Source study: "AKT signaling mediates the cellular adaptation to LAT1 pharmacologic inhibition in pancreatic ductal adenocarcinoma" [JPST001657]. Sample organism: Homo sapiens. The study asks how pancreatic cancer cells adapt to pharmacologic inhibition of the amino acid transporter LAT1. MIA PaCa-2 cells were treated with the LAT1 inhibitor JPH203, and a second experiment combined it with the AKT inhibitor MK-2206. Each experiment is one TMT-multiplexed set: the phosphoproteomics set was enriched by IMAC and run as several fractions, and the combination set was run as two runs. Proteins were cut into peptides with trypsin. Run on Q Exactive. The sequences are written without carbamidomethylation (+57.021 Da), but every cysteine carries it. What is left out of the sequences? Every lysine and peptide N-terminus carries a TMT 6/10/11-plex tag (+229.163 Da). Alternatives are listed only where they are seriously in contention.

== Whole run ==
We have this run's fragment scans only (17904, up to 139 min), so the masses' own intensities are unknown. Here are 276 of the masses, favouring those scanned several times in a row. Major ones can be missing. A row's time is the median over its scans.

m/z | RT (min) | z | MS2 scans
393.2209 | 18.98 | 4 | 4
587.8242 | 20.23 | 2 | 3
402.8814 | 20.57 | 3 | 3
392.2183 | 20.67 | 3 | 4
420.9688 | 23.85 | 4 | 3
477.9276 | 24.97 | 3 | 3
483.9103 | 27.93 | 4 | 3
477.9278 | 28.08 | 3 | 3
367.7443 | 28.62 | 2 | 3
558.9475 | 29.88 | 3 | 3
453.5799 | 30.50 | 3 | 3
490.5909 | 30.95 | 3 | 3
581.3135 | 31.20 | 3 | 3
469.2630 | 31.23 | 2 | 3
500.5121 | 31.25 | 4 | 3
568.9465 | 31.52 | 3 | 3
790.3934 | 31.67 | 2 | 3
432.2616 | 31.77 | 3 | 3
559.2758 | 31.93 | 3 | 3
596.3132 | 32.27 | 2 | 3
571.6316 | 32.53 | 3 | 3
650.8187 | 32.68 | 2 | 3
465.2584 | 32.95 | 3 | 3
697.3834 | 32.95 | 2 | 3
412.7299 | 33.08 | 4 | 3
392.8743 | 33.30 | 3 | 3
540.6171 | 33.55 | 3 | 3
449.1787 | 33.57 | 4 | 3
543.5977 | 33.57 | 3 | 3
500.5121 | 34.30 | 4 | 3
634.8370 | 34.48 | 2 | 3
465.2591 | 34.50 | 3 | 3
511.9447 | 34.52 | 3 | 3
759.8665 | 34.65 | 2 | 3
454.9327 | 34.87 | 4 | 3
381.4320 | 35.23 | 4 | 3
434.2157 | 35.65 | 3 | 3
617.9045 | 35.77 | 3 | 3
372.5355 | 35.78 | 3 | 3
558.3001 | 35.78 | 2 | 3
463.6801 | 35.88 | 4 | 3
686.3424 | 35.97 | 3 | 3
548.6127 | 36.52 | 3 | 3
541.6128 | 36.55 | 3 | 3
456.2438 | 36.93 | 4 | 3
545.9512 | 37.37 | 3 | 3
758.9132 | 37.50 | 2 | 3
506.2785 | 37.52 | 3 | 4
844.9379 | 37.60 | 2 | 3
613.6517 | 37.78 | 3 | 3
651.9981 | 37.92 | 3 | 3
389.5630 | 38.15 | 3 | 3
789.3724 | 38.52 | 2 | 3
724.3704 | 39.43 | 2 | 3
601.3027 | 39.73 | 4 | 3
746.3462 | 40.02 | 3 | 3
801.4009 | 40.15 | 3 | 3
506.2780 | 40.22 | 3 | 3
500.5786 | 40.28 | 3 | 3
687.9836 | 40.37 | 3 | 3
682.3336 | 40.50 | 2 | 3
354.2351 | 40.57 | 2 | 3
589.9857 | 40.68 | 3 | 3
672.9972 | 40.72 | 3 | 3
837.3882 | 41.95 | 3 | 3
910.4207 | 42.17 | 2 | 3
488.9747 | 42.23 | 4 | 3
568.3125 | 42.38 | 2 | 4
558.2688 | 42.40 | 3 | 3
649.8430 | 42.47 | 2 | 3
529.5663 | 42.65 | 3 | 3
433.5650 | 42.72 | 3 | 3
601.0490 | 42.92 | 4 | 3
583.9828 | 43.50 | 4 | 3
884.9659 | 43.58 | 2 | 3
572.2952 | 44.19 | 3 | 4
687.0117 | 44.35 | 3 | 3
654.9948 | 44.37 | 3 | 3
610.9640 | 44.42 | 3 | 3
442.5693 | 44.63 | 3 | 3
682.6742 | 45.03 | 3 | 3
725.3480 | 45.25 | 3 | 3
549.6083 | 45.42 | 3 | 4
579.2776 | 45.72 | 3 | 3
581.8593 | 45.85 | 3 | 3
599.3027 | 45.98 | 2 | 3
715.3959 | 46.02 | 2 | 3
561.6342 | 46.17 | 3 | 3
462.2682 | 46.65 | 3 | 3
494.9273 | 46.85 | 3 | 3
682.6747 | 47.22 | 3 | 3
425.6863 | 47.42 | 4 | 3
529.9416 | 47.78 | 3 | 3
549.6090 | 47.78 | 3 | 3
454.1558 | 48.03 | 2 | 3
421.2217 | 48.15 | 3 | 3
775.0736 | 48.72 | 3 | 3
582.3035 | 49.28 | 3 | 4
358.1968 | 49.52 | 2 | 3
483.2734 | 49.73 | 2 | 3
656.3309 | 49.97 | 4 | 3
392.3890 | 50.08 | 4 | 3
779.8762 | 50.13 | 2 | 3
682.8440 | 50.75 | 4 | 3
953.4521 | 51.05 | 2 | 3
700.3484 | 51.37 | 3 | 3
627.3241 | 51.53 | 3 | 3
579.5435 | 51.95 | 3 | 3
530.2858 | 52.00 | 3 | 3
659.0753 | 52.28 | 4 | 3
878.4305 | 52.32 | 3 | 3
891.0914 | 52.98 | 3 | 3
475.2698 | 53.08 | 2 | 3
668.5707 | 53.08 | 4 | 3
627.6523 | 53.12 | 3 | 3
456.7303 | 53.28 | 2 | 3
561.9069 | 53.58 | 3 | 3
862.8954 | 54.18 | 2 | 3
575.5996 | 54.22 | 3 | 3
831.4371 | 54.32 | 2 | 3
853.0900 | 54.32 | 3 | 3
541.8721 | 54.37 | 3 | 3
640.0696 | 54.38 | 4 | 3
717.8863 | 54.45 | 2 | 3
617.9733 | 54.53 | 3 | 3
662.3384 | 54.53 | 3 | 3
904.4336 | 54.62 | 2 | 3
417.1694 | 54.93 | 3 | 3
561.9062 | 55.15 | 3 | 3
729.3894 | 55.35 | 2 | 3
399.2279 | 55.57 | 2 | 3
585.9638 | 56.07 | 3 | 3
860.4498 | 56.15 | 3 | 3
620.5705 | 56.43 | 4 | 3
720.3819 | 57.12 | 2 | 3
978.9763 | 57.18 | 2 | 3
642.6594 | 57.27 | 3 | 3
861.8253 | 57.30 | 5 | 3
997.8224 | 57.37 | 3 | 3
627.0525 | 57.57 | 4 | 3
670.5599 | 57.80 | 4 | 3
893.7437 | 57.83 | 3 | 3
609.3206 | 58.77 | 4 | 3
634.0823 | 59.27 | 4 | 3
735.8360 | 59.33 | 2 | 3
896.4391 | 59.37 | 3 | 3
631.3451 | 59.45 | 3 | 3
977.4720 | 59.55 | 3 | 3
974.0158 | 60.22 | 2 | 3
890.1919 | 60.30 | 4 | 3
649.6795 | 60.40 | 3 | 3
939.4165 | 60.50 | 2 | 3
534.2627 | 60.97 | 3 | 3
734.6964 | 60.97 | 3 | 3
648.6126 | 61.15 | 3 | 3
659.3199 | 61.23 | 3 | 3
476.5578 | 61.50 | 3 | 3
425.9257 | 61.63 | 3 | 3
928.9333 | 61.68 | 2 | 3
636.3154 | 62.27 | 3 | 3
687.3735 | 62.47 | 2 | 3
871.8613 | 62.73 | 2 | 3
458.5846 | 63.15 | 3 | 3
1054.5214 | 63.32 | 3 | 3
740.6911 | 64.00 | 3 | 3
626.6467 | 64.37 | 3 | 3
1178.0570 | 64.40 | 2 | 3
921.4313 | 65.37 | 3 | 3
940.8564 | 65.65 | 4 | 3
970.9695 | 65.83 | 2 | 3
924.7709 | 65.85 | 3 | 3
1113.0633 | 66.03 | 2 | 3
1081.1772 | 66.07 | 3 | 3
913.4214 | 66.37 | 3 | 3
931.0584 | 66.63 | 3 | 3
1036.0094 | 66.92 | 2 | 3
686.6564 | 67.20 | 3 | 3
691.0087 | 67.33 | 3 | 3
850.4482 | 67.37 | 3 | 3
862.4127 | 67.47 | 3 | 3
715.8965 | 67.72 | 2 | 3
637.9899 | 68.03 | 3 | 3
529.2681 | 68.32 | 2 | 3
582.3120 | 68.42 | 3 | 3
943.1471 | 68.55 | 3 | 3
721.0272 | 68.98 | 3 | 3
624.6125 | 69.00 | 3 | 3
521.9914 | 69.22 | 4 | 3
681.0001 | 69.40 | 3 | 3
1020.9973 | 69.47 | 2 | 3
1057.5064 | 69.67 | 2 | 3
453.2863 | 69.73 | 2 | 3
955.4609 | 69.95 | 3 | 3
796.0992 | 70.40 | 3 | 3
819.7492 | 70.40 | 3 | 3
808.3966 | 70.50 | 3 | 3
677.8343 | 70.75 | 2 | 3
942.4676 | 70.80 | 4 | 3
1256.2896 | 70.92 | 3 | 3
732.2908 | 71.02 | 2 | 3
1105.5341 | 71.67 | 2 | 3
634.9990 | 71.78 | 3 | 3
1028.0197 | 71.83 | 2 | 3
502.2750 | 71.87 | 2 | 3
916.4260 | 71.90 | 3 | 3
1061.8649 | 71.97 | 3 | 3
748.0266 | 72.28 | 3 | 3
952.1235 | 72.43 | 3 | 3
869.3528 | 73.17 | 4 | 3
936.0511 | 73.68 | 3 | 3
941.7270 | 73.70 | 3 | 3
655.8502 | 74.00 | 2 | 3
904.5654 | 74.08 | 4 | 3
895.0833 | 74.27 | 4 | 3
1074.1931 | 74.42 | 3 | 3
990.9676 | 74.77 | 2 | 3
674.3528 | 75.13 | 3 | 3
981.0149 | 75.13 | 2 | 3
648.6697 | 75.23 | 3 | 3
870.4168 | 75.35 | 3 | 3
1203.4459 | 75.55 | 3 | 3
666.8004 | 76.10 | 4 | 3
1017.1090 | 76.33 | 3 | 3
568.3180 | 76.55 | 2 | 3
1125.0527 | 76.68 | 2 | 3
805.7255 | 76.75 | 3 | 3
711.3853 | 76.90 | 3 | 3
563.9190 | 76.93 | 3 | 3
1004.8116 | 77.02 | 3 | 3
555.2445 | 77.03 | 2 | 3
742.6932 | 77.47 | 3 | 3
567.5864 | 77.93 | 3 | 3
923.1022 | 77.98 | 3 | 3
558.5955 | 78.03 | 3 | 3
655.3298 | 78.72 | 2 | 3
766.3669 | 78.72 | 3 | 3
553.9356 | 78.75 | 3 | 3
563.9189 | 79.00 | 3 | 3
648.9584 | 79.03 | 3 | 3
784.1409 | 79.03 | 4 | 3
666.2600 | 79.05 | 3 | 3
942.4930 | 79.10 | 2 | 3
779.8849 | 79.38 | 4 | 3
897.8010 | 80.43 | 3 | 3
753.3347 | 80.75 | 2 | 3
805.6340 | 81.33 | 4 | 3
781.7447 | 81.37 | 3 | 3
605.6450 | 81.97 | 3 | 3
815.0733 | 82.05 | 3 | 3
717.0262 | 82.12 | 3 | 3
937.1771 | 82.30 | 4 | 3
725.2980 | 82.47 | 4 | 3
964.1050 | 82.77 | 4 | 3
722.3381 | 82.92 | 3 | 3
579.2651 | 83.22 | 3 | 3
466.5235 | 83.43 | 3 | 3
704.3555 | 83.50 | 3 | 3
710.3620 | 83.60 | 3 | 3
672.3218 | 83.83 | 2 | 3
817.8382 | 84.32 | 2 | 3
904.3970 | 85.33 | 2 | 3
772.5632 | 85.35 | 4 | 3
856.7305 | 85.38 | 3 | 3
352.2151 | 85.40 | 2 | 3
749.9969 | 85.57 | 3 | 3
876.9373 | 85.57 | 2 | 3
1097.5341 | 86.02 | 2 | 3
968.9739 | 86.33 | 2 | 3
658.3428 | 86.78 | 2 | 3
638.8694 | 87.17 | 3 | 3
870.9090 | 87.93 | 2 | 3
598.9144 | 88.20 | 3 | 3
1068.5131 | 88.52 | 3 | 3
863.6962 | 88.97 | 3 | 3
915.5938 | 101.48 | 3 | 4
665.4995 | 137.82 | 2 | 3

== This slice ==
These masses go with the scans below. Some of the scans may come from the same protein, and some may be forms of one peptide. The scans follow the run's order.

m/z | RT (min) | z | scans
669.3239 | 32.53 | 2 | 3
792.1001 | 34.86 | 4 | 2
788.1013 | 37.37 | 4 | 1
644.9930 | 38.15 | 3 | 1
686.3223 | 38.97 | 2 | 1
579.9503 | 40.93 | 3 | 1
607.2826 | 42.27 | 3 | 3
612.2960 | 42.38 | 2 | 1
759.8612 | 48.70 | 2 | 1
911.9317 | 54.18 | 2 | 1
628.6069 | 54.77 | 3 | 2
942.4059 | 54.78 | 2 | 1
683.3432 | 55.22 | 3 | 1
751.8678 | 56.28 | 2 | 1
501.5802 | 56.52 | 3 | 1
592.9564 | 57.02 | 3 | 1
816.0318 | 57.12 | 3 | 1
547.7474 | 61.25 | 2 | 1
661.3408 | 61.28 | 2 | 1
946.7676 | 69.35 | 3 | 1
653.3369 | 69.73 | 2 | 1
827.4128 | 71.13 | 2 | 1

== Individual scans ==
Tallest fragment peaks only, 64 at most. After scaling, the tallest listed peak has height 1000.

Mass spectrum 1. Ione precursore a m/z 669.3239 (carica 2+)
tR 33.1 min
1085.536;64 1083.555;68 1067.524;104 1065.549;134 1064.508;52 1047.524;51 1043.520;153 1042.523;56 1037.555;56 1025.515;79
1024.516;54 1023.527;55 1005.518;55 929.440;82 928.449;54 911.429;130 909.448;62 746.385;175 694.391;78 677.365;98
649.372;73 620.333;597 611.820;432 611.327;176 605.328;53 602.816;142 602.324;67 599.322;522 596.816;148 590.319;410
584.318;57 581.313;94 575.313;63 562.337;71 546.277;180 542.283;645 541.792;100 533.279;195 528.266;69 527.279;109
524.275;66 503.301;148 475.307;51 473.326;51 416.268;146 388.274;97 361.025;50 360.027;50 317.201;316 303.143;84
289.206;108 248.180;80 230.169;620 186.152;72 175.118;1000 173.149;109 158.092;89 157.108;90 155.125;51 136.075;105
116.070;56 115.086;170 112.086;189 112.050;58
Annotated peaks:
ion	m/z
y1+	175.118
whole tag	230.169
p-H3PO4++	620.333
b1+	317.201
b8-H3PO4++	533.279
imm. R-NH3	112.086
b6-H3PO4+	746.385
b3+	503.301
b2+	416.268
b8-H3PO4+	1065.549
a1+	289.206
imm. Y	136.075
b5+	677.365
a2+	388.274
y1-H2O+	157.108
y1-NH3+	158.092
a5+	649.372
b7-H3PO4+	909.448
a3+	475.307
Proposed sequence: SVSSSS(ph)YRR (leaning, 75%); alternatively SVSSS(ph)SYRR (doubtful, 15%); alternatively SVSS(ph)SSYRR (doubtful, 10%)
Localization is not certain.
Source protein: Vimentin (VIM, P08670)

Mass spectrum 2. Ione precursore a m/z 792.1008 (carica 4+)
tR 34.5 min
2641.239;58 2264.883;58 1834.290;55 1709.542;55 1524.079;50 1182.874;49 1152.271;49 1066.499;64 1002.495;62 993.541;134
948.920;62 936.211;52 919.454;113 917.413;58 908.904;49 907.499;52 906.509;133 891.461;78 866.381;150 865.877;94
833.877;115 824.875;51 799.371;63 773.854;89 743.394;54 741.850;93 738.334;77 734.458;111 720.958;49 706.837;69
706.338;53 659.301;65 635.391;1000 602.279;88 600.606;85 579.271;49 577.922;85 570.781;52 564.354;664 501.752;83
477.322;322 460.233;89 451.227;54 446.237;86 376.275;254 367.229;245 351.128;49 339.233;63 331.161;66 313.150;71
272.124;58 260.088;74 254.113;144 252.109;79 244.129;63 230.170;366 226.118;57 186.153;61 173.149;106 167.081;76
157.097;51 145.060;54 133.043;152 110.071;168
Annotated peaks:
ion	m/z
y4+	635.391
y3+	564.354
whole tag	230.170
y2+	477.322
y1+	376.275
b1+	367.229
imm. H	110.071
imm. C(cam)	133.043
b15-H3PO4++ isotope	866.381
internal-PSS-H2O	254.113
y8+	993.541
y7+	906.509
b7+	919.454
y5+	734.458
b15-H3PO4++	865.877
b13++	773.854
b7++	460.233
b9++	602.279
internal-HN	252.109
a7+	891.461
b12++	738.334
internal-SN(deam)G	260.088
b10++	659.301
b8+	1066.499
a1+	339.233
b8-CH4SO+	1002.495
internal-PSS	272.124
b7-H2O++	451.227
internal-GV	157.097
Proposed sequence: HGPSSSHM(ox)HNTGADS(ph)PSCSN(deam)GVASTK (fairly confident, 90%)
Source protein: Ran-binding protein 10 (RANBP10, Q6VN20)

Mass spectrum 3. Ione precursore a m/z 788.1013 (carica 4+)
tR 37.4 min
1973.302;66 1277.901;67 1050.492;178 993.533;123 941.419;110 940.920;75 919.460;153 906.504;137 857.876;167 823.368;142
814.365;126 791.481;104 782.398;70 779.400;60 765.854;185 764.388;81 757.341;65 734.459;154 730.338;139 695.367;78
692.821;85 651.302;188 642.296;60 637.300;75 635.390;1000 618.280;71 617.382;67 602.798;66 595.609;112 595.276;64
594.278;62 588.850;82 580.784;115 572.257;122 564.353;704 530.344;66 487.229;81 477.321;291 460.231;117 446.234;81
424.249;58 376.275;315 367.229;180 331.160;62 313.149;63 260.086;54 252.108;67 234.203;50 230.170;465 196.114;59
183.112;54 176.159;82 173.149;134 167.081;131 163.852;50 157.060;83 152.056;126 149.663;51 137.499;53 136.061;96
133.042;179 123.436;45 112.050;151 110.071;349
Compared with scan 2, the neutral mass is about 16.00 Da lighter. Recurring here: scan 2's b7++, y1+, y2+, y3+, y4+, y5+, y7+ and y8+. Shifted by that mass, divided by the ion's charge: that scan's b8+ to 1050.492, b9++ to 594.278, b10++ to 651.302, b12++ to 730.338, b13++ to 765.854.
Annotated peaks:
ion	m/z
y4+	635.390
y3+	564.353
whole tag	230.170
imm. H	110.071
y1+	376.275
y2+	477.321
b10++	651.302
b13++	765.854
b1+	367.229
imm. C(cam)	133.042
b8+	1050.492
b15-H3PO4++	857.876
y5+	734.459
b7+	919.460
b14++	823.368
b12++	730.338
y7+	906.504
b14-H2O++	814.365
y8+	993.533
b7++	460.231
y6+	791.481
b11-H2O++	692.821
b12+++	487.229
b6-H2O+	764.388
b5+	695.367
b6+	782.398
y4-H2O+	617.382
internal-HN	252.108
b13-NH3++	757.341
b9++	594.278
b10-H2O++	642.296
b2+	424.249
internal-SN(deam)G	260.086
Proposed sequence: HGPSSSHMHNTGADS(ph)PSCSN(deam)GVASTK (fairly confident, 90%)
Source protein: Ran-binding protein 10 (RANBP10, Q6VN20)

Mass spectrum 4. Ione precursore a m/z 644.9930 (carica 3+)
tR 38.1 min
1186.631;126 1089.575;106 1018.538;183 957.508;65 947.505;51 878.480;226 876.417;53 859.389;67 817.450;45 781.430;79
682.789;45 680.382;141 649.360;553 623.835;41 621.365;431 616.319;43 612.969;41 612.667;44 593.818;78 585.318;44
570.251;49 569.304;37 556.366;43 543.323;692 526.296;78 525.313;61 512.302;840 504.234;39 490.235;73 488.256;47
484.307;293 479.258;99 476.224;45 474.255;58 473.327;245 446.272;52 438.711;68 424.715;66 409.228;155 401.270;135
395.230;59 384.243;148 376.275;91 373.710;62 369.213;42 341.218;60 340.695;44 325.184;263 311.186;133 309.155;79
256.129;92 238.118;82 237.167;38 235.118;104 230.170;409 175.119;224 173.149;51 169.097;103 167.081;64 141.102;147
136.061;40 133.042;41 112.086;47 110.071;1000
Annotated peaks:
ion	m/z
imm. H	110.071
b3+	512.302
y5+	543.323
b4+	649.360
a4+	621.365
whole tag	230.170
a3+	484.307
b4++	325.184
y8+	878.480
y1+	175.119
y10-H3PO4+	1018.538
b6++	409.228
b2+	384.243
internal-PA-CO	141.102
y6+	680.382
y12-H3PO4+	1186.631
y11-H3PO4+	1089.575
internal-HP	235.118
internal-PA	169.097
b8-H3PO4++	479.258
internal-PSA	256.129
internal-PSA-H2O	238.118
y7+	781.430
y12-H3PO4++	593.818
y5-NH3+	526.296
b8-H3PO4+	957.508
b5++	373.710
y5-H2O+	525.313
y9-H3PO4++	474.255
y4+	446.272
y9-H3PO4+	947.505
imm. R-NH3	112.086
b6+	817.450
y6++	340.695
internal-PSAI	369.213
Proposed sequence: PGQHPAAS(ph)PTHPSAIR (confident, 99%)
Source protein: Kinesin-1 heavy chain (KIF5B, P33176)

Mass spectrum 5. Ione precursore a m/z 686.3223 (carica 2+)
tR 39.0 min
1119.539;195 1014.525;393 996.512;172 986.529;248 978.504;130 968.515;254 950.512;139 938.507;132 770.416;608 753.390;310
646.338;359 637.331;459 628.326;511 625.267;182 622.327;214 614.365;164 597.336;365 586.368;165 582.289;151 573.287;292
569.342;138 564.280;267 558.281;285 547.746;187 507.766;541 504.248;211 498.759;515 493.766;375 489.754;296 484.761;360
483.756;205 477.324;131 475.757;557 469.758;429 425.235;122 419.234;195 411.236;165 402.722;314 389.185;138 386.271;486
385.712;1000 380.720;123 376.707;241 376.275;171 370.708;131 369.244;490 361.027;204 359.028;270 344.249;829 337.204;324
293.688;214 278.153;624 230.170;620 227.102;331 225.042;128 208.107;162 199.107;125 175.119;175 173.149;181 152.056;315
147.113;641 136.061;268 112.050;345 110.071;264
Annotated peaks: nothing assigned
Proposed sequence: unassigned

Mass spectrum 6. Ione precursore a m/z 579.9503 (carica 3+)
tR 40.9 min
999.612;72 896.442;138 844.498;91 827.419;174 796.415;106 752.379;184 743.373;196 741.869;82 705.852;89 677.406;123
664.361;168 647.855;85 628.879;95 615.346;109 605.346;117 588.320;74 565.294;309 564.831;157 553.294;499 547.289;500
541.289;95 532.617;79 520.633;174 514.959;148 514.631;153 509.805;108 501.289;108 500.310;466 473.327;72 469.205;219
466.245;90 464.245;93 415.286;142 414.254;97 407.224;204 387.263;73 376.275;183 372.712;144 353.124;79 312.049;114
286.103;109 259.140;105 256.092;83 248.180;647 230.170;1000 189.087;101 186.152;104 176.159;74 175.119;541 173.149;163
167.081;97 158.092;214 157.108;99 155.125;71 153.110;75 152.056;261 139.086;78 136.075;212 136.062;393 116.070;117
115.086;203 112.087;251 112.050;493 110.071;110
Annotated peaks:
ion	m/z
whole tag	230.170
y1+	175.119
p-H3PO4+++	547.289
y5+	565.294
imm. R-NH3	112.087
y1-NH3+	158.092
imm. Y	136.075
b6-H3PO4++	407.224
y7+	827.419
y6+	664.361
b5++	372.712
y8-H3PO4+	896.442
b3+	501.289
y2-NH3+	259.140
y1-H2O+	157.108
b2+	414.254
y4+	464.245
b4+	588.320
Proposed sequence: PSSSRS(ph)YVTTSTR (confident, 99%)
Source protein: Vimentin (VIM, P08670)

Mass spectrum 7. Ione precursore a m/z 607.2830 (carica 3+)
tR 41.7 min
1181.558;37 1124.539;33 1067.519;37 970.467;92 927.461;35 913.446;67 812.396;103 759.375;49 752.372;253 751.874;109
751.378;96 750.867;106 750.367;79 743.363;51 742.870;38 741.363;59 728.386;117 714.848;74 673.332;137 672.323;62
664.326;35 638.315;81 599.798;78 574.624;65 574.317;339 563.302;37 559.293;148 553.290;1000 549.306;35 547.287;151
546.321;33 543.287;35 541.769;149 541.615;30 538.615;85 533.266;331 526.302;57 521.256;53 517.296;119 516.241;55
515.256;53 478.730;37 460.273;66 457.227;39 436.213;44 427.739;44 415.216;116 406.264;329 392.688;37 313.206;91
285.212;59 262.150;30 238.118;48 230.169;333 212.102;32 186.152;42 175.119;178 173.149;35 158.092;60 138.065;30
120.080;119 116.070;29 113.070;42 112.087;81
Annotated peaks:
ion	m/z
b4-CH4SO+	574.317
whole tag	230.169
y5+	533.266
y1+	175.119
y14-H3PO4++	673.332
imm. F	120.080
b3-CH4SO+	517.296
b6-CH4SO+	728.386
y8-H3PO4++	415.216
b4+	638.315
imm. R-NH3	112.087
y13-H3PO4++	599.798
b2-CH4SO+	460.273
p-H3PO4+++	574.624
y1-NH3+	158.092
y5-NH3+	516.241
y5-H2O+	515.256
y4+	436.213
internal-GGP	212.102
y2+	262.150
Proposed sequence: M(ox)FGGPGTAS(ph)RPSSSR (leaning, 65%); alternatively M(ox)FGGPGT(ph)ASRPSSSR (doubtful, 30%)
Localization is not certain.
Source protein: Vimentin (VIM, P08670)

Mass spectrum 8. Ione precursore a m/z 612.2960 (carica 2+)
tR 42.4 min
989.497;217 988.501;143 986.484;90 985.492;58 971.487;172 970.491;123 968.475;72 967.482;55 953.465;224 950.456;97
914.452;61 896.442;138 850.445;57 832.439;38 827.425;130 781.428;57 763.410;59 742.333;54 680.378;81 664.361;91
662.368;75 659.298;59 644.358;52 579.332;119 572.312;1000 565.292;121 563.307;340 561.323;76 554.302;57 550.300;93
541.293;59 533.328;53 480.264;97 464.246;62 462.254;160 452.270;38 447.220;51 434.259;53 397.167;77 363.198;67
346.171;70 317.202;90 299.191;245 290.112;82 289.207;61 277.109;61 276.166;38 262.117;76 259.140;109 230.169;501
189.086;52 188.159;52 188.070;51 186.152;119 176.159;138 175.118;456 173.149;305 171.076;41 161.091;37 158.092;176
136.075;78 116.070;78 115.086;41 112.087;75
Against scan 6, the neutral mass is about 514.25 Da lighter. Shared peaks include scan 6's y1+, y4+, y5+, y6+ and y7+.
Annotated peaks:
ion	m/z
whole tag	230.169
y1+	175.118
p-H3PO4++	563.307
y1-NH3+	158.092
b2-H3PO4+	462.254
y7+	827.425
y5+	565.292
y2-NH3+	259.140
y6+	664.361
imm. Y	136.075
b1+	397.167
b3-H3PO4+	561.323
b4-H3PO4+	662.368
imm. R-NH3	112.087
y3-NH3+	346.171
y3+	363.198
y4+	464.246
b5-H3PO4+	763.410
b3+	659.298
b6-H3PO4+	850.445
b4-H2O+	742.333
y4-NH3+	447.220
y2+	276.166
Proposed sequence: S(ph)YVTTSTR (confident, 99%)
Source protein: Vimentin (VIM, P08670)

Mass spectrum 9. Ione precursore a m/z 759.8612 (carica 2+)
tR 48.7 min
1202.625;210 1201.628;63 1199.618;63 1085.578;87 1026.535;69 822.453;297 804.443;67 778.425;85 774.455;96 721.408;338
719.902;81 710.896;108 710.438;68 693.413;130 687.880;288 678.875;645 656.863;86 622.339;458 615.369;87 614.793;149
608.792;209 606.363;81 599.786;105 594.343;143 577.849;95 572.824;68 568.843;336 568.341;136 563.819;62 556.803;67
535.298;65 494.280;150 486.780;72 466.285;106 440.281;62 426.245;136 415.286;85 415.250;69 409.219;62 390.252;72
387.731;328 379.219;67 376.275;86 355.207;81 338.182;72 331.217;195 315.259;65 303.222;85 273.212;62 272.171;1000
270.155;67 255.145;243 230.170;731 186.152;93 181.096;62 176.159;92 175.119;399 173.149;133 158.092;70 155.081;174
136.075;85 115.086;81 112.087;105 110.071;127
Annotated peaks:
ion	m/z
y2+	272.171
whole tag	230.170
b3+	622.339
y1+	175.119
b4+	721.408
b5+	822.453
y2-NH3+	255.145
b1+	331.217
b2+	494.280
a3+	594.343
a4+	693.413
a2+	466.285
imm. R-NH3	112.087
imm. Y	136.075
a1+	303.222
y3-H3PO4+	355.207
y1-NH3+	158.092
b5-H2O+	804.443
Proposed sequence: TYQVTPM(ox)T(ph)PR (fairly confident, 90%)
Source protein: Disks large-associated protein 5 (DLGAP5, Q15398)

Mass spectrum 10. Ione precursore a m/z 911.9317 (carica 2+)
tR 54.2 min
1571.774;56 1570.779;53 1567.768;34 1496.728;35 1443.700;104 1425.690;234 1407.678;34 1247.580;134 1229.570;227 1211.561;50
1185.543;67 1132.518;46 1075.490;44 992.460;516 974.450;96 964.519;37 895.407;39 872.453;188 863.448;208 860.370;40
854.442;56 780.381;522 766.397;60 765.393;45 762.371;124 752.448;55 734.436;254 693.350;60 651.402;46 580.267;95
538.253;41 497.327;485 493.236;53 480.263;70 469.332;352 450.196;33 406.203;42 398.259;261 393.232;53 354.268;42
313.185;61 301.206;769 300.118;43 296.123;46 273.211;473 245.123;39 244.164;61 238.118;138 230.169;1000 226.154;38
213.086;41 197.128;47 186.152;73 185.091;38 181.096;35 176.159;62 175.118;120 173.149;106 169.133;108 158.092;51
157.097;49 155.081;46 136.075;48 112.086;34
Annotated peaks:
ion	m/z
whole tag	230.169
y8+	780.381
y8-H2O+	762.371
y1+	175.118
y6+	580.267
y5+	493.236
y1-NH3+	158.092
y4+	406.203
y2-NH3+	245.123
imm. R-NH3	112.086
y14-H3PO4+	1407.678
Proposed sequence: SLCAS(ph)TLTVSSGSSR picked at isotope +1 (tentative, 40%); alternatively S(ph)LCASTLTVSSGSSR picked at isotope +1 (doubtful, 35%); alternatively SLCAST(ph)LTVSSGSSR picked at isotope +1 (doubtful, 5%)
Localization is not certain.
Source protein: Protein WWC3 (WWC3, Q9ULE0), if the peptide is right

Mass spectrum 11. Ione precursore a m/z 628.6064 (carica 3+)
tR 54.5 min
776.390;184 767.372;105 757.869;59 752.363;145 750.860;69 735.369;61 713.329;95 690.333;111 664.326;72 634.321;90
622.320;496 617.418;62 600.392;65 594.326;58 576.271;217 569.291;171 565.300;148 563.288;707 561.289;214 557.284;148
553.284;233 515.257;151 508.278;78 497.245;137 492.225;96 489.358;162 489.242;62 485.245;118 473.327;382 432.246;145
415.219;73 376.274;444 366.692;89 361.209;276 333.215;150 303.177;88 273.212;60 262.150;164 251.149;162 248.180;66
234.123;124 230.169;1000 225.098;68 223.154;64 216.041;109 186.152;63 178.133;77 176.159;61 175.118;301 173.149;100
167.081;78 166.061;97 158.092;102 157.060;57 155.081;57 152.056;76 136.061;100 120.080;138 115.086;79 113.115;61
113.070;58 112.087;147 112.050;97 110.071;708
Annotated peaks:
ion	m/z
whole tag	230.169
b4+	622.320
y1+	175.118
b1+	361.209
b6+	776.390
y2+	262.150
y5-H3PO4+	515.257
a1+	333.215
b3+	565.300
imm. R-NH3	112.087
imm. F	120.080
y1-NH3+	158.092
b2+	508.278
y8-H3PO4++	415.219
a4+	594.326
Proposed sequence: MFGGPGT(ph)ASRPSS(ph)SR (doubtful, 30%); alternatively MFGGPGTAS(ph)RPSS(ph)SR (doubtful, 25%); alternatively MFGGPGT(ph)ASRPS(ph)SSR (doubtful, 15%); alternatively MFGGPGTAS(ph)RPS(ph)SSR (doubtful, 15%)
Localization is not certain.
Source protein: Vimentin (VIM, P08670)

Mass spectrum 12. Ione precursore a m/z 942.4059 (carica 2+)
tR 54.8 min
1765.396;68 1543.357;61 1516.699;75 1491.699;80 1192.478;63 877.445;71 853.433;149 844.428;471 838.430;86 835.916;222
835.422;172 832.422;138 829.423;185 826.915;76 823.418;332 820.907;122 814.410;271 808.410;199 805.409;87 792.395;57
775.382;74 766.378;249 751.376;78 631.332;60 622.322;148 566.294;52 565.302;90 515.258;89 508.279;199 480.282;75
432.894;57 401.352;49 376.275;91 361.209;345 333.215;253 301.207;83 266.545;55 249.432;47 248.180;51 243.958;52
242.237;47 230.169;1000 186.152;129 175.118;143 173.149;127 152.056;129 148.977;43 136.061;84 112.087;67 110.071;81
Annotated peaks:
ion	m/z
whole tag	230.169
b1+	361.209
a1+	333.215
b2+	508.279
b4+	622.322
y1+	175.118
b3+	565.302
y5-H3PO4+	515.258
a2+	480.282
b7+	877.445
imm. R-NH3	112.087
Proposed sequence: MFGGPGTAS(ph)RPSSS(ph)R (tentative, 40%); alternatively MFGGPGTAS(ph)RPS(ph)SSR (doubtful, 25%); alternatively MFGGPGTAS(ph)RPSS(ph)SR (doubtful, 20%)
Localization is not certain.
Source protein: Vimentin (VIM, P08670)

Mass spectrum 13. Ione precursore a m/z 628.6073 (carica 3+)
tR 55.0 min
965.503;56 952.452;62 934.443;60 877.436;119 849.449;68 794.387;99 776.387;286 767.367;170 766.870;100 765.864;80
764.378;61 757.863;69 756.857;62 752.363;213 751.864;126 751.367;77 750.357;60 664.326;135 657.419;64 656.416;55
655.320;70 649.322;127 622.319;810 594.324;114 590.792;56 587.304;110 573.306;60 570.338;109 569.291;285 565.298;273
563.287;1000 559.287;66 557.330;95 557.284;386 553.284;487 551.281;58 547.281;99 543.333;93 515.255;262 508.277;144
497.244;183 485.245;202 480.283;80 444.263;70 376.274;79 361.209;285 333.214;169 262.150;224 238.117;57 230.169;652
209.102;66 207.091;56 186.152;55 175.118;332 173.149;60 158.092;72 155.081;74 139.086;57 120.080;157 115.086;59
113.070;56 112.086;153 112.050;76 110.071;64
Annotated peaks:
ion	m/z
b4+	622.319
whole tag	230.169
y1+	175.118
b6+	776.387
b1+	361.209
b3+	565.298
y5-H3PO4+	515.255
y2+	262.150
a1+	333.214
imm. F	120.080
imm. R-NH3	112.086
b2+	508.277
b7+	877.436
a4+	594.324
b10-H3PO4++	587.304
a2+	480.283
y1-NH3+	158.092
a7+	849.449
Proposed sequence: MFGGPGTAS(ph)RPSS(ph)SR (tentative, 55%); alternatively MFGGPGTAS(ph)RPS(ph)SSR (doubtful, 30%)
Localization is not certain.
Source protein: Vimentin (VIM, P08670)

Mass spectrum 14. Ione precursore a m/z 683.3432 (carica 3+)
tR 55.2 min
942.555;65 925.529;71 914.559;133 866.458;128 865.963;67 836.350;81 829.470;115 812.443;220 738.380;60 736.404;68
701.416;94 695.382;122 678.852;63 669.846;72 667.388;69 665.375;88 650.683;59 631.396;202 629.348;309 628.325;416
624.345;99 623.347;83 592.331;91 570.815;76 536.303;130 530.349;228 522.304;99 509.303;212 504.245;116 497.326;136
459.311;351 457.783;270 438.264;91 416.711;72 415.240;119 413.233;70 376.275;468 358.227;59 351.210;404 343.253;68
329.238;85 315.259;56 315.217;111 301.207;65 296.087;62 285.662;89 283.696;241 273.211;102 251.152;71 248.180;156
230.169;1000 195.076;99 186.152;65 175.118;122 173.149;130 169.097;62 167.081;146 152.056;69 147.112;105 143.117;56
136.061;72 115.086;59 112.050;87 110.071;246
Annotated peaks:
ion	m/z
whole tag	230.169
y1+	376.275
b10-H3PO4++	628.325
b4++	351.210
y2-CH4SO+	459.311
y3-CH4SO+	530.349
b6-NH3+	812.443
y4-CH4SO+	631.396
a7+	914.559
b8++	536.303
b6++	415.240
b6+	829.470
b4+	701.416
b9-H3PO4++	570.815
b7-NH3+	925.529
b1+	343.253
b7+	942.555
b11-H3PO4++	678.852
p-H3PO4+++	650.683
a1+	315.259
Proposed sequence: LRSDAGLES(ph)DTAM(ox)K (confident, 99%)
Source protein: Nucleolar RNA helicase 2 (DDX21, Q9NR30)

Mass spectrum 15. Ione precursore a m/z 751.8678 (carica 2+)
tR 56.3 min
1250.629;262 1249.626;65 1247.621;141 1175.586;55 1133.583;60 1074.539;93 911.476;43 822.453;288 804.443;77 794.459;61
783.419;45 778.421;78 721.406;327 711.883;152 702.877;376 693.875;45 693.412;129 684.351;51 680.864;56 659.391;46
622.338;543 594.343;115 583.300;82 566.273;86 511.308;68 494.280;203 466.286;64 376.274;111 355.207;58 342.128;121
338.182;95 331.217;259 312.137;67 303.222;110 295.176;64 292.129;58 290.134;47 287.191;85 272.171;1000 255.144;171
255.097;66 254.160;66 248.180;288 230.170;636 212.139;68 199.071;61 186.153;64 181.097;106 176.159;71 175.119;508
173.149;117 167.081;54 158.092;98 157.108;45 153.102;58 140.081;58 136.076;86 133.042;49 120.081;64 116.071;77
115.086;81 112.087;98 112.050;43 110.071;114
Against scan 9, this peptide measures about 15.99 Da lighter. The peaks in common include that scan's b1+, b2+, b3+, b4+, b5+, y1+ and y2+.
Annotated peaks:
ion	m/z
y2+	272.171
whole tag	230.170
b3+	622.338
y1+	175.119
p-H3PO4++	702.877
b4+	721.406
b5+	822.453
b1+	331.217
b2+	494.280
y2-NH3+	255.144
a4+	693.412
a3+	594.343
a1+	303.222
imm. R-NH3	112.087
y1-NH3+	158.092
y9-H3PO4+	1074.539
imm. Y	136.076
y5-H3PO4+	583.300
b5-H2O+	804.443
y2-H2O+	254.160
a2+	466.286
a5+	794.459
b8-H3PO4+	1133.583
y3-H3PO4+	355.207
internal-YQ	292.129
y6-H3PO4+	684.351
y7-H3PO4+	783.419
y1-H2O+	157.108
y8-H3PO4+	911.476
Proposed sequence: TYQVTPMT(ph)PR (confident, 99%)
Source protein: Disks large-associated protein 5 (DLGAP5, Q15398)

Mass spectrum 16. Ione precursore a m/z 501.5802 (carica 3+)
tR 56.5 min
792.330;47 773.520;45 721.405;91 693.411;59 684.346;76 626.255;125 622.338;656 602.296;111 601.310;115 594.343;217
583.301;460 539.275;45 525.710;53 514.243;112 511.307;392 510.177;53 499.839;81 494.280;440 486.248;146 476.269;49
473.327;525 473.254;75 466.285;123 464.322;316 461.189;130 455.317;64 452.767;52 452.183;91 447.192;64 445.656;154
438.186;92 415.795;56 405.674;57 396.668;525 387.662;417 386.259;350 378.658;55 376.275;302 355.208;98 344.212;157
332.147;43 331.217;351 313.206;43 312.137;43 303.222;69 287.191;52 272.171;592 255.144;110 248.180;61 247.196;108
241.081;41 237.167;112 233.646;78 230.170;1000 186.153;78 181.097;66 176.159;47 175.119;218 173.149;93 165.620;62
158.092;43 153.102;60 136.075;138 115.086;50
The same neutral mass as scan 15, in a different charge state and at about the same time. The peaks in common include scan 15's b1+, b2+, b3+, b4+, y1+ and y2+.
Annotated peaks:
ion	m/z
whole tag	230.170
b3+	622.338
y2+	272.171
y5-H3PO4+	583.301
b2+	494.280
b1+	331.217
y1+	175.119
a3+	594.343
y4-H3PO4+	486.248
imm. Y	136.075
a2+	466.285
y2-NH3+	255.144
y3-H3PO4+	355.208
b4+	721.405
y6-H3PO4+	684.346
a1+	303.222
a4+	693.411
b2-H2O+	476.269
y1-NH3+	158.092
Proposed sequence: TYQVTPMT(ph)PR (fairly confident, 90%); alternatively TYQVT(ph)PMTPR (doubtful, 5%)
Localization is not certain.
Source protein: Disks large-associated protein 5 (DLGAP5, Q15398)

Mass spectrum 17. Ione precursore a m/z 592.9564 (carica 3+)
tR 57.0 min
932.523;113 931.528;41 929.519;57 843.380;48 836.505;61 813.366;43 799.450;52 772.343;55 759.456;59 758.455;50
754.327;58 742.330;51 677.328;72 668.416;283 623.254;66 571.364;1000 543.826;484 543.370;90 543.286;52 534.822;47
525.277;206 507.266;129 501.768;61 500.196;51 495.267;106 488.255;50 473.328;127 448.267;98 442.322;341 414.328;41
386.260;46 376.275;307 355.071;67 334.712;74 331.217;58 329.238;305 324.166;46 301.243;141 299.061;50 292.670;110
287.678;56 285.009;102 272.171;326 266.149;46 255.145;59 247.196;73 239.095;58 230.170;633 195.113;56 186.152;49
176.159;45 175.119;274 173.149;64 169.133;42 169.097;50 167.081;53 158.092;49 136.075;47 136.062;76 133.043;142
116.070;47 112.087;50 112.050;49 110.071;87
Annotated peaks:
ion	m/z
b3+	571.364
whole tag	230.170
b2+	442.322
y2+	272.171
b1+	329.238
b4+	668.416
y1+	175.119
y5-H3PO4+	525.277
imm. C(cam)	133.043
a1+	301.243
a3+	543.370
y5+	623.254
b6+	836.505
y2-NH3+	255.145
internal-PP	195.113
y7-H3PO4+	772.343
internal-PA	169.097
imm. R-NH3	112.087
y1-NH3+	158.092
y8-H3PO4+	843.380
internal-PPA	266.149
a2+	414.328
Proposed sequence: VIEPPAASCPSS(ph)PR (leaning, 80%); alternatively VIEPPAASCPS(ph)SPR (doubtful, 10%); alternatively VIEPPAAS(ph)CPSSPR (doubtful, 5%)
Localization is not certain.
Source protein: Ral guanine nucleotide dissociation stimulator-like 3 (RGL3, Q3MIN7)

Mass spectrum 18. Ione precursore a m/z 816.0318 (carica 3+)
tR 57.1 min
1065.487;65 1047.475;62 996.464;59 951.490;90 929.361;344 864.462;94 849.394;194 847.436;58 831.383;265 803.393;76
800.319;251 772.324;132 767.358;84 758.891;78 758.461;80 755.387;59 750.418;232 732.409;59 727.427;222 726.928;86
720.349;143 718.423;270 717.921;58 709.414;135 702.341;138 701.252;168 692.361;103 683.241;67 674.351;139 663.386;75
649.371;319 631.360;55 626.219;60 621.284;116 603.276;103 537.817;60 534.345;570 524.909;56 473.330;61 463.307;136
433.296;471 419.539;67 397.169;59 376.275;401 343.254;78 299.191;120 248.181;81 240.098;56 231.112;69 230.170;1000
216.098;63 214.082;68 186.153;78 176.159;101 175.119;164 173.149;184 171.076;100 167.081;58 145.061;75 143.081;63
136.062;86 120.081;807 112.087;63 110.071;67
Annotated peaks:
ion	m/z
whole tag	230.170
imm. F	120.081
y3+	534.345
y2+	433.296
y1+	376.275
b6+	929.361
y4+	649.371
b6-H3PO4+	831.383
b5+	800.319
y5+	750.418
b4+	701.252
b5-H3PO4+	702.341
a5+	772.324
b4-H3PO4+	603.276
y6+	864.462
y7+	951.490
internal-SG	145.061
b4-H2O+	683.241
b8-H3PO4+	1065.487
internal-NT	216.098
b3-H2O+	626.219
y5-H2O+	732.409
b1+	397.169
y6-NH3+	847.436
y4-H2O+	631.360
Proposed sequence: S(ph)CSGVEFSTSGSSNTDTGK (confident, 98%)
Source protein: Non-selective voltage-gated ion channel VDAC2 (VDAC2, P45880)

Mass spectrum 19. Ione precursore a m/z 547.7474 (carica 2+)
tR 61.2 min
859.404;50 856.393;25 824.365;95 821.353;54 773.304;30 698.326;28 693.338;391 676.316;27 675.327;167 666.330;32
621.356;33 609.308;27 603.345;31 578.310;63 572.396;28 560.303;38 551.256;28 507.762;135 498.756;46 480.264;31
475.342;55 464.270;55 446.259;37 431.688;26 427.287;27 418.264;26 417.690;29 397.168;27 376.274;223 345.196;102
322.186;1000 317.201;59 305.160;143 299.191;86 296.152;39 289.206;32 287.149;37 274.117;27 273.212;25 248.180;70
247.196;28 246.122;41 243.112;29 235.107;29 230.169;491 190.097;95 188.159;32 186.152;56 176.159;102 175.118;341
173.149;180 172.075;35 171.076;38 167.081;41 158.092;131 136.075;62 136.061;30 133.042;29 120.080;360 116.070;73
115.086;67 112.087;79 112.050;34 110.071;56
Annotated peaks:
ion	m/z
y2+	322.186
whole tag	230.169
imm. F	120.080
y1+	175.118
y2-NH3+	305.160
y1-NH3+	158.092
imm. R-NH3	112.087
imm. Y	136.075
p-H3PO4++	498.756
b5+	773.304
Proposed sequence: EGY(ph)GGFR (fairly confident, 85%)
Source protein: Nucleolar RNA helicase 2 (DDX21, Q9NR30)

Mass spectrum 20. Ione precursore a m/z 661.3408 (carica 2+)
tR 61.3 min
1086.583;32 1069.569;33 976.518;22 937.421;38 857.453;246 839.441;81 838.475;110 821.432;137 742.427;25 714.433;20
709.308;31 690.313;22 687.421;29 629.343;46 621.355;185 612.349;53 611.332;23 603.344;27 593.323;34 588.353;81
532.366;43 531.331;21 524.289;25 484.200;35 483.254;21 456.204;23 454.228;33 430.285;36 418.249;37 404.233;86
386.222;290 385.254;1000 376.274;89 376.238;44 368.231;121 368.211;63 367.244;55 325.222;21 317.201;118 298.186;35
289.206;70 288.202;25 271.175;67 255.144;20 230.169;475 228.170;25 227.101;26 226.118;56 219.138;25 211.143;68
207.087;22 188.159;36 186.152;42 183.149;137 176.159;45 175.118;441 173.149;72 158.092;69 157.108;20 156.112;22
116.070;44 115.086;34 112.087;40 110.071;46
Annotated peaks:
ion	m/z
y3+	385.254
whole tag	230.169
y1+	175.118
b2-H3PO4+	386.222
internal-PL-CO	183.149
y3-NH3+	368.231
b1+	317.201
y7+	838.475
b6-H3PO4+	839.441
a1+	289.206
y1-NH3+	158.092
internal-PL	211.143
y2-NH3+	271.175
internal-PQ	226.118
y3-H2O+	367.244
p-H3PO4++	612.349
imm. R-NH3	112.087
b6+	937.421
b2+	484.200
internal-PQLD	454.228
b4+	709.308
y2+	288.202
b4-H3PO4+	611.332
a2+	456.204
y4-NH3+	483.254
y1-H2O+	157.108
Proposed sequence: SS(ph)PQLDPLR (confident, 99%)
Source protein: Protein LSM14 homolog A (LSM14A, Q8ND56)

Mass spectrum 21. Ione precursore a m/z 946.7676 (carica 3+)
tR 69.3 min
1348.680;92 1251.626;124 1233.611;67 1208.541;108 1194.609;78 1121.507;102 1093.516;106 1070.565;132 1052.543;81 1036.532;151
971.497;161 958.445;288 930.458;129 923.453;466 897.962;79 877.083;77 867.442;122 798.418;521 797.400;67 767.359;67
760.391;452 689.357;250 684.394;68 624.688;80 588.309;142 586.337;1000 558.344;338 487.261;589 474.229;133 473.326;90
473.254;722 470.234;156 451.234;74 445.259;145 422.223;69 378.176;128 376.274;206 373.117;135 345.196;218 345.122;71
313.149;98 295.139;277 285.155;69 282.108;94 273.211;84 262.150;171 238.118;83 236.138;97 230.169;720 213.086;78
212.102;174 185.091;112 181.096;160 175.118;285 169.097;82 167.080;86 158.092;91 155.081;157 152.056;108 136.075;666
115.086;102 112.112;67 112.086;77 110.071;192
Annotated peaks:
ion	m/z
b3+	586.337
b2+	473.254
whole tag	230.169
imm. Y	136.075
y5+	487.261
b5+	798.418
y9+	923.453
y8+	760.391
a3+	558.344
b6+	958.445
y1+	175.118
y7+	689.357
b1+	345.196
internal-PGG	212.102
internal-PG	155.081
y5-NH3+	470.234
y10+	1036.532
a2+	445.259
y6+	588.309
internal-PDC	373.117
a6+	930.458
y13+	1251.626
internal-PD-CO	185.091
b8+	1208.541
a7+	1093.516
b7+	1121.507
internal-PGGT	313.149
y14+	1348.680
y1-NH3+	158.092
internal-PD	213.086
y12+	1194.609
imm. R-NH3	112.086
y13-H2O+	1233.611
Proposed sequence: DQLPDCYSTT(ph)PGGTLYATTPGGTR (leaning, 80%); alternatively DQLPDCYST(ph)TPGGTLYATTPGGTR (doubtful, 15%)
Localization is not certain.
Source protein: Eukaryotic translation initiation factor 4E-binding protein 3 (EIF4EBP3, O60516)

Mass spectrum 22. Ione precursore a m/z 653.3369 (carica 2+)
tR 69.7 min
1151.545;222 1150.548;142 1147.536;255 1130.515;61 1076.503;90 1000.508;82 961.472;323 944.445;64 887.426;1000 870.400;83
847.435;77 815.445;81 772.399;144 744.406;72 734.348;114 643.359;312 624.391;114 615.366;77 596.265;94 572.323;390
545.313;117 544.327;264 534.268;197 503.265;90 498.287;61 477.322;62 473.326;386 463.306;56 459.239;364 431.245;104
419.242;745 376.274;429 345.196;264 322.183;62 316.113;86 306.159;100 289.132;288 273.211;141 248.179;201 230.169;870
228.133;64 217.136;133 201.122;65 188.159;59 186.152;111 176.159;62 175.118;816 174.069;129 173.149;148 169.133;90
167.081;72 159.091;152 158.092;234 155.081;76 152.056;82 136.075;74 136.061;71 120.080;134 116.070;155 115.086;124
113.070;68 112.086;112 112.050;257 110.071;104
Annotated peaks:
ion	m/z
b6+	887.426
whole tag	230.169
y1+	175.118
y3+	419.242
b3+	572.323
b2+	459.239
y8+	961.472
b4+	643.359
y2-NH3+	289.132
a3+	544.327
b1+	345.196
y1-NH3+	158.092
y4+	534.268
b5+	772.399
y6+	734.348
imm. R-NH3	112.086
a2+	431.245
y2+	306.159
internal-AED	316.113
b6-NH3+	870.400
b7+	1000.508
y7+	847.435
a4+	615.366
a5+	744.406
y8-NH3+	944.445
internal-NL	228.133
Proposed sequence: DNLAEDIMR (confident, 99%)
Source protein: Vimentin (VIM, P08670)

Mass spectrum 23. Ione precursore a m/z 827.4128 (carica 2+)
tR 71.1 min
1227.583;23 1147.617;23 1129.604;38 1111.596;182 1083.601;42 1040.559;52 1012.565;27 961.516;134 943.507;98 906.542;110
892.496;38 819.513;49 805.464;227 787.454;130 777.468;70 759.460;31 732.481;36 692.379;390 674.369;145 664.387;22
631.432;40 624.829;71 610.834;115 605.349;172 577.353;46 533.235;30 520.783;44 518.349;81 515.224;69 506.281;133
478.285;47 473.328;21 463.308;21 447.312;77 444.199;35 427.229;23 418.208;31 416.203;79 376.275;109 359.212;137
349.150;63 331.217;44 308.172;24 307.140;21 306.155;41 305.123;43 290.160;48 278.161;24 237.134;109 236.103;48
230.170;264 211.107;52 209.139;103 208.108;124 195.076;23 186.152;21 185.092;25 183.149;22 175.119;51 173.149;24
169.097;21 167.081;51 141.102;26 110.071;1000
Annotated peaks:
ion	m/z
imm. H	110.071
b4+	692.379
whole tag	230.170
b5+	805.464
b3+	605.349
b4-H2O+	674.369
b1+	359.212
b7-H3PO4+	961.516
b2+	506.281
b5-H2O+	787.454
internal-HV	237.134
internal-HV-CO	209.139
a5+	777.468
a2+	478.285
a3+	577.353
a1+	331.217
internal-PAH	306.155
b6+	892.496
b9-H3PO4+	1129.604
internal-PA-CO	141.102
internal-AHV	308.172
b9+	1227.583
y4+	427.229
a4+	664.387
internal-PA	169.097
Proposed sequence: EFVSISS(ph)PAHVAT (fairly confident, 90%)
Source protein: E3 ubiquitin-protein ligase CBL (CBL, P22681)

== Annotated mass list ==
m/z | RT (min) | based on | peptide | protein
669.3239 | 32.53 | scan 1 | SVSSSS(ph)YRR (site uncertain) | VIM
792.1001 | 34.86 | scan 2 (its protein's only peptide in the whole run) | HGPSSSHM(ox)HNTGADS(ph)PSCSN(deam)GVASTK | RANBP10 (rests on one peptide)
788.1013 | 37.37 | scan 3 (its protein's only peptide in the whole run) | HGPSSSHMHNTGADS(ph)PSCSN(deam)GVASTK | RANBP10 (rests on one peptide)
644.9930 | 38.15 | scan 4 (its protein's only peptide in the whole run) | PGQHPAAS(ph)PTHPSAIR | KIF5B (rests on one peptide)
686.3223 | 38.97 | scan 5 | unknown | -
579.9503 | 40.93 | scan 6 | PSSSRS(ph)YVTTSTR | VIM
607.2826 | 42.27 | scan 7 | M(ox)FGGPGTAS(ph)RPSSSR (site uncertain) | VIM
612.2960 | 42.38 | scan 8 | S(ph)YVTTSTR | VIM
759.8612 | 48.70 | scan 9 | TYQVTPM(ox)T(ph)PR | DLGAP5
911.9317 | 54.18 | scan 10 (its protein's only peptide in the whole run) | SLCAS(ph)TLTVSSGSSR picked at isotope +1 (only a guess) | WWC3, if the peptide is right (rests on one peptide)
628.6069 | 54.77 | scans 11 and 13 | MFGGPGTAS(ph)RPSS(ph)SR (site uncertain) | VIM
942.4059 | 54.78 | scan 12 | MFGGPGTAS(ph)RPSSS(ph)R (site uncertain) | VIM
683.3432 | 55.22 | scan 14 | LRSDAGLES(ph)DTAM(ox)K | DDX21
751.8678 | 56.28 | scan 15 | TYQVTPMT(ph)PR | DLGAP5
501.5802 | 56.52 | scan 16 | TYQVTPMT(ph)PR (site uncertain) | DLGAP5
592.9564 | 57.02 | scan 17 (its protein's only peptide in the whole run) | VIEPPAASCPSS(ph)PR (site uncertain) | RGL3 (rests on one peptide)
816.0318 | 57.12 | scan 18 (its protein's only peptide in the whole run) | S(ph)CSGVEFSTSGSSNTDTGK | VDAC2 (rests on one peptide)
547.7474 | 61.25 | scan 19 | EGY(ph)GGFR | DDX21
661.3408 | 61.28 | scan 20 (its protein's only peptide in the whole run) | SS(ph)PQLDPLR | LSM14A (rests on one peptide)
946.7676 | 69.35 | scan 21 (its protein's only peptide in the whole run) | DQLPDCYSTT(ph)PGGTLYATTPGGTR (site uncertain) | EIF4EBP3 (rests on one peptide)
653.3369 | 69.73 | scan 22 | DNLAEDIMR | VIM
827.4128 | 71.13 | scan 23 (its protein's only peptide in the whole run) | EFVSISS(ph)PAHVAT | CBL (rests on one peptide)

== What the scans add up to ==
- Scans 1, 6, 7, 8, 11, 12, 13 and 22: 5 peptides of Vimentin (VIM, P08670). These scans cover residues 5-36 and 176-184 of its 466 residues.
- Scans 14 and 19: 2 peptides of Nucleolar RNA helicase 2 (DDX21, Q9NR30). These scans cover residues 5-18 and 719-725 of its 783 residues.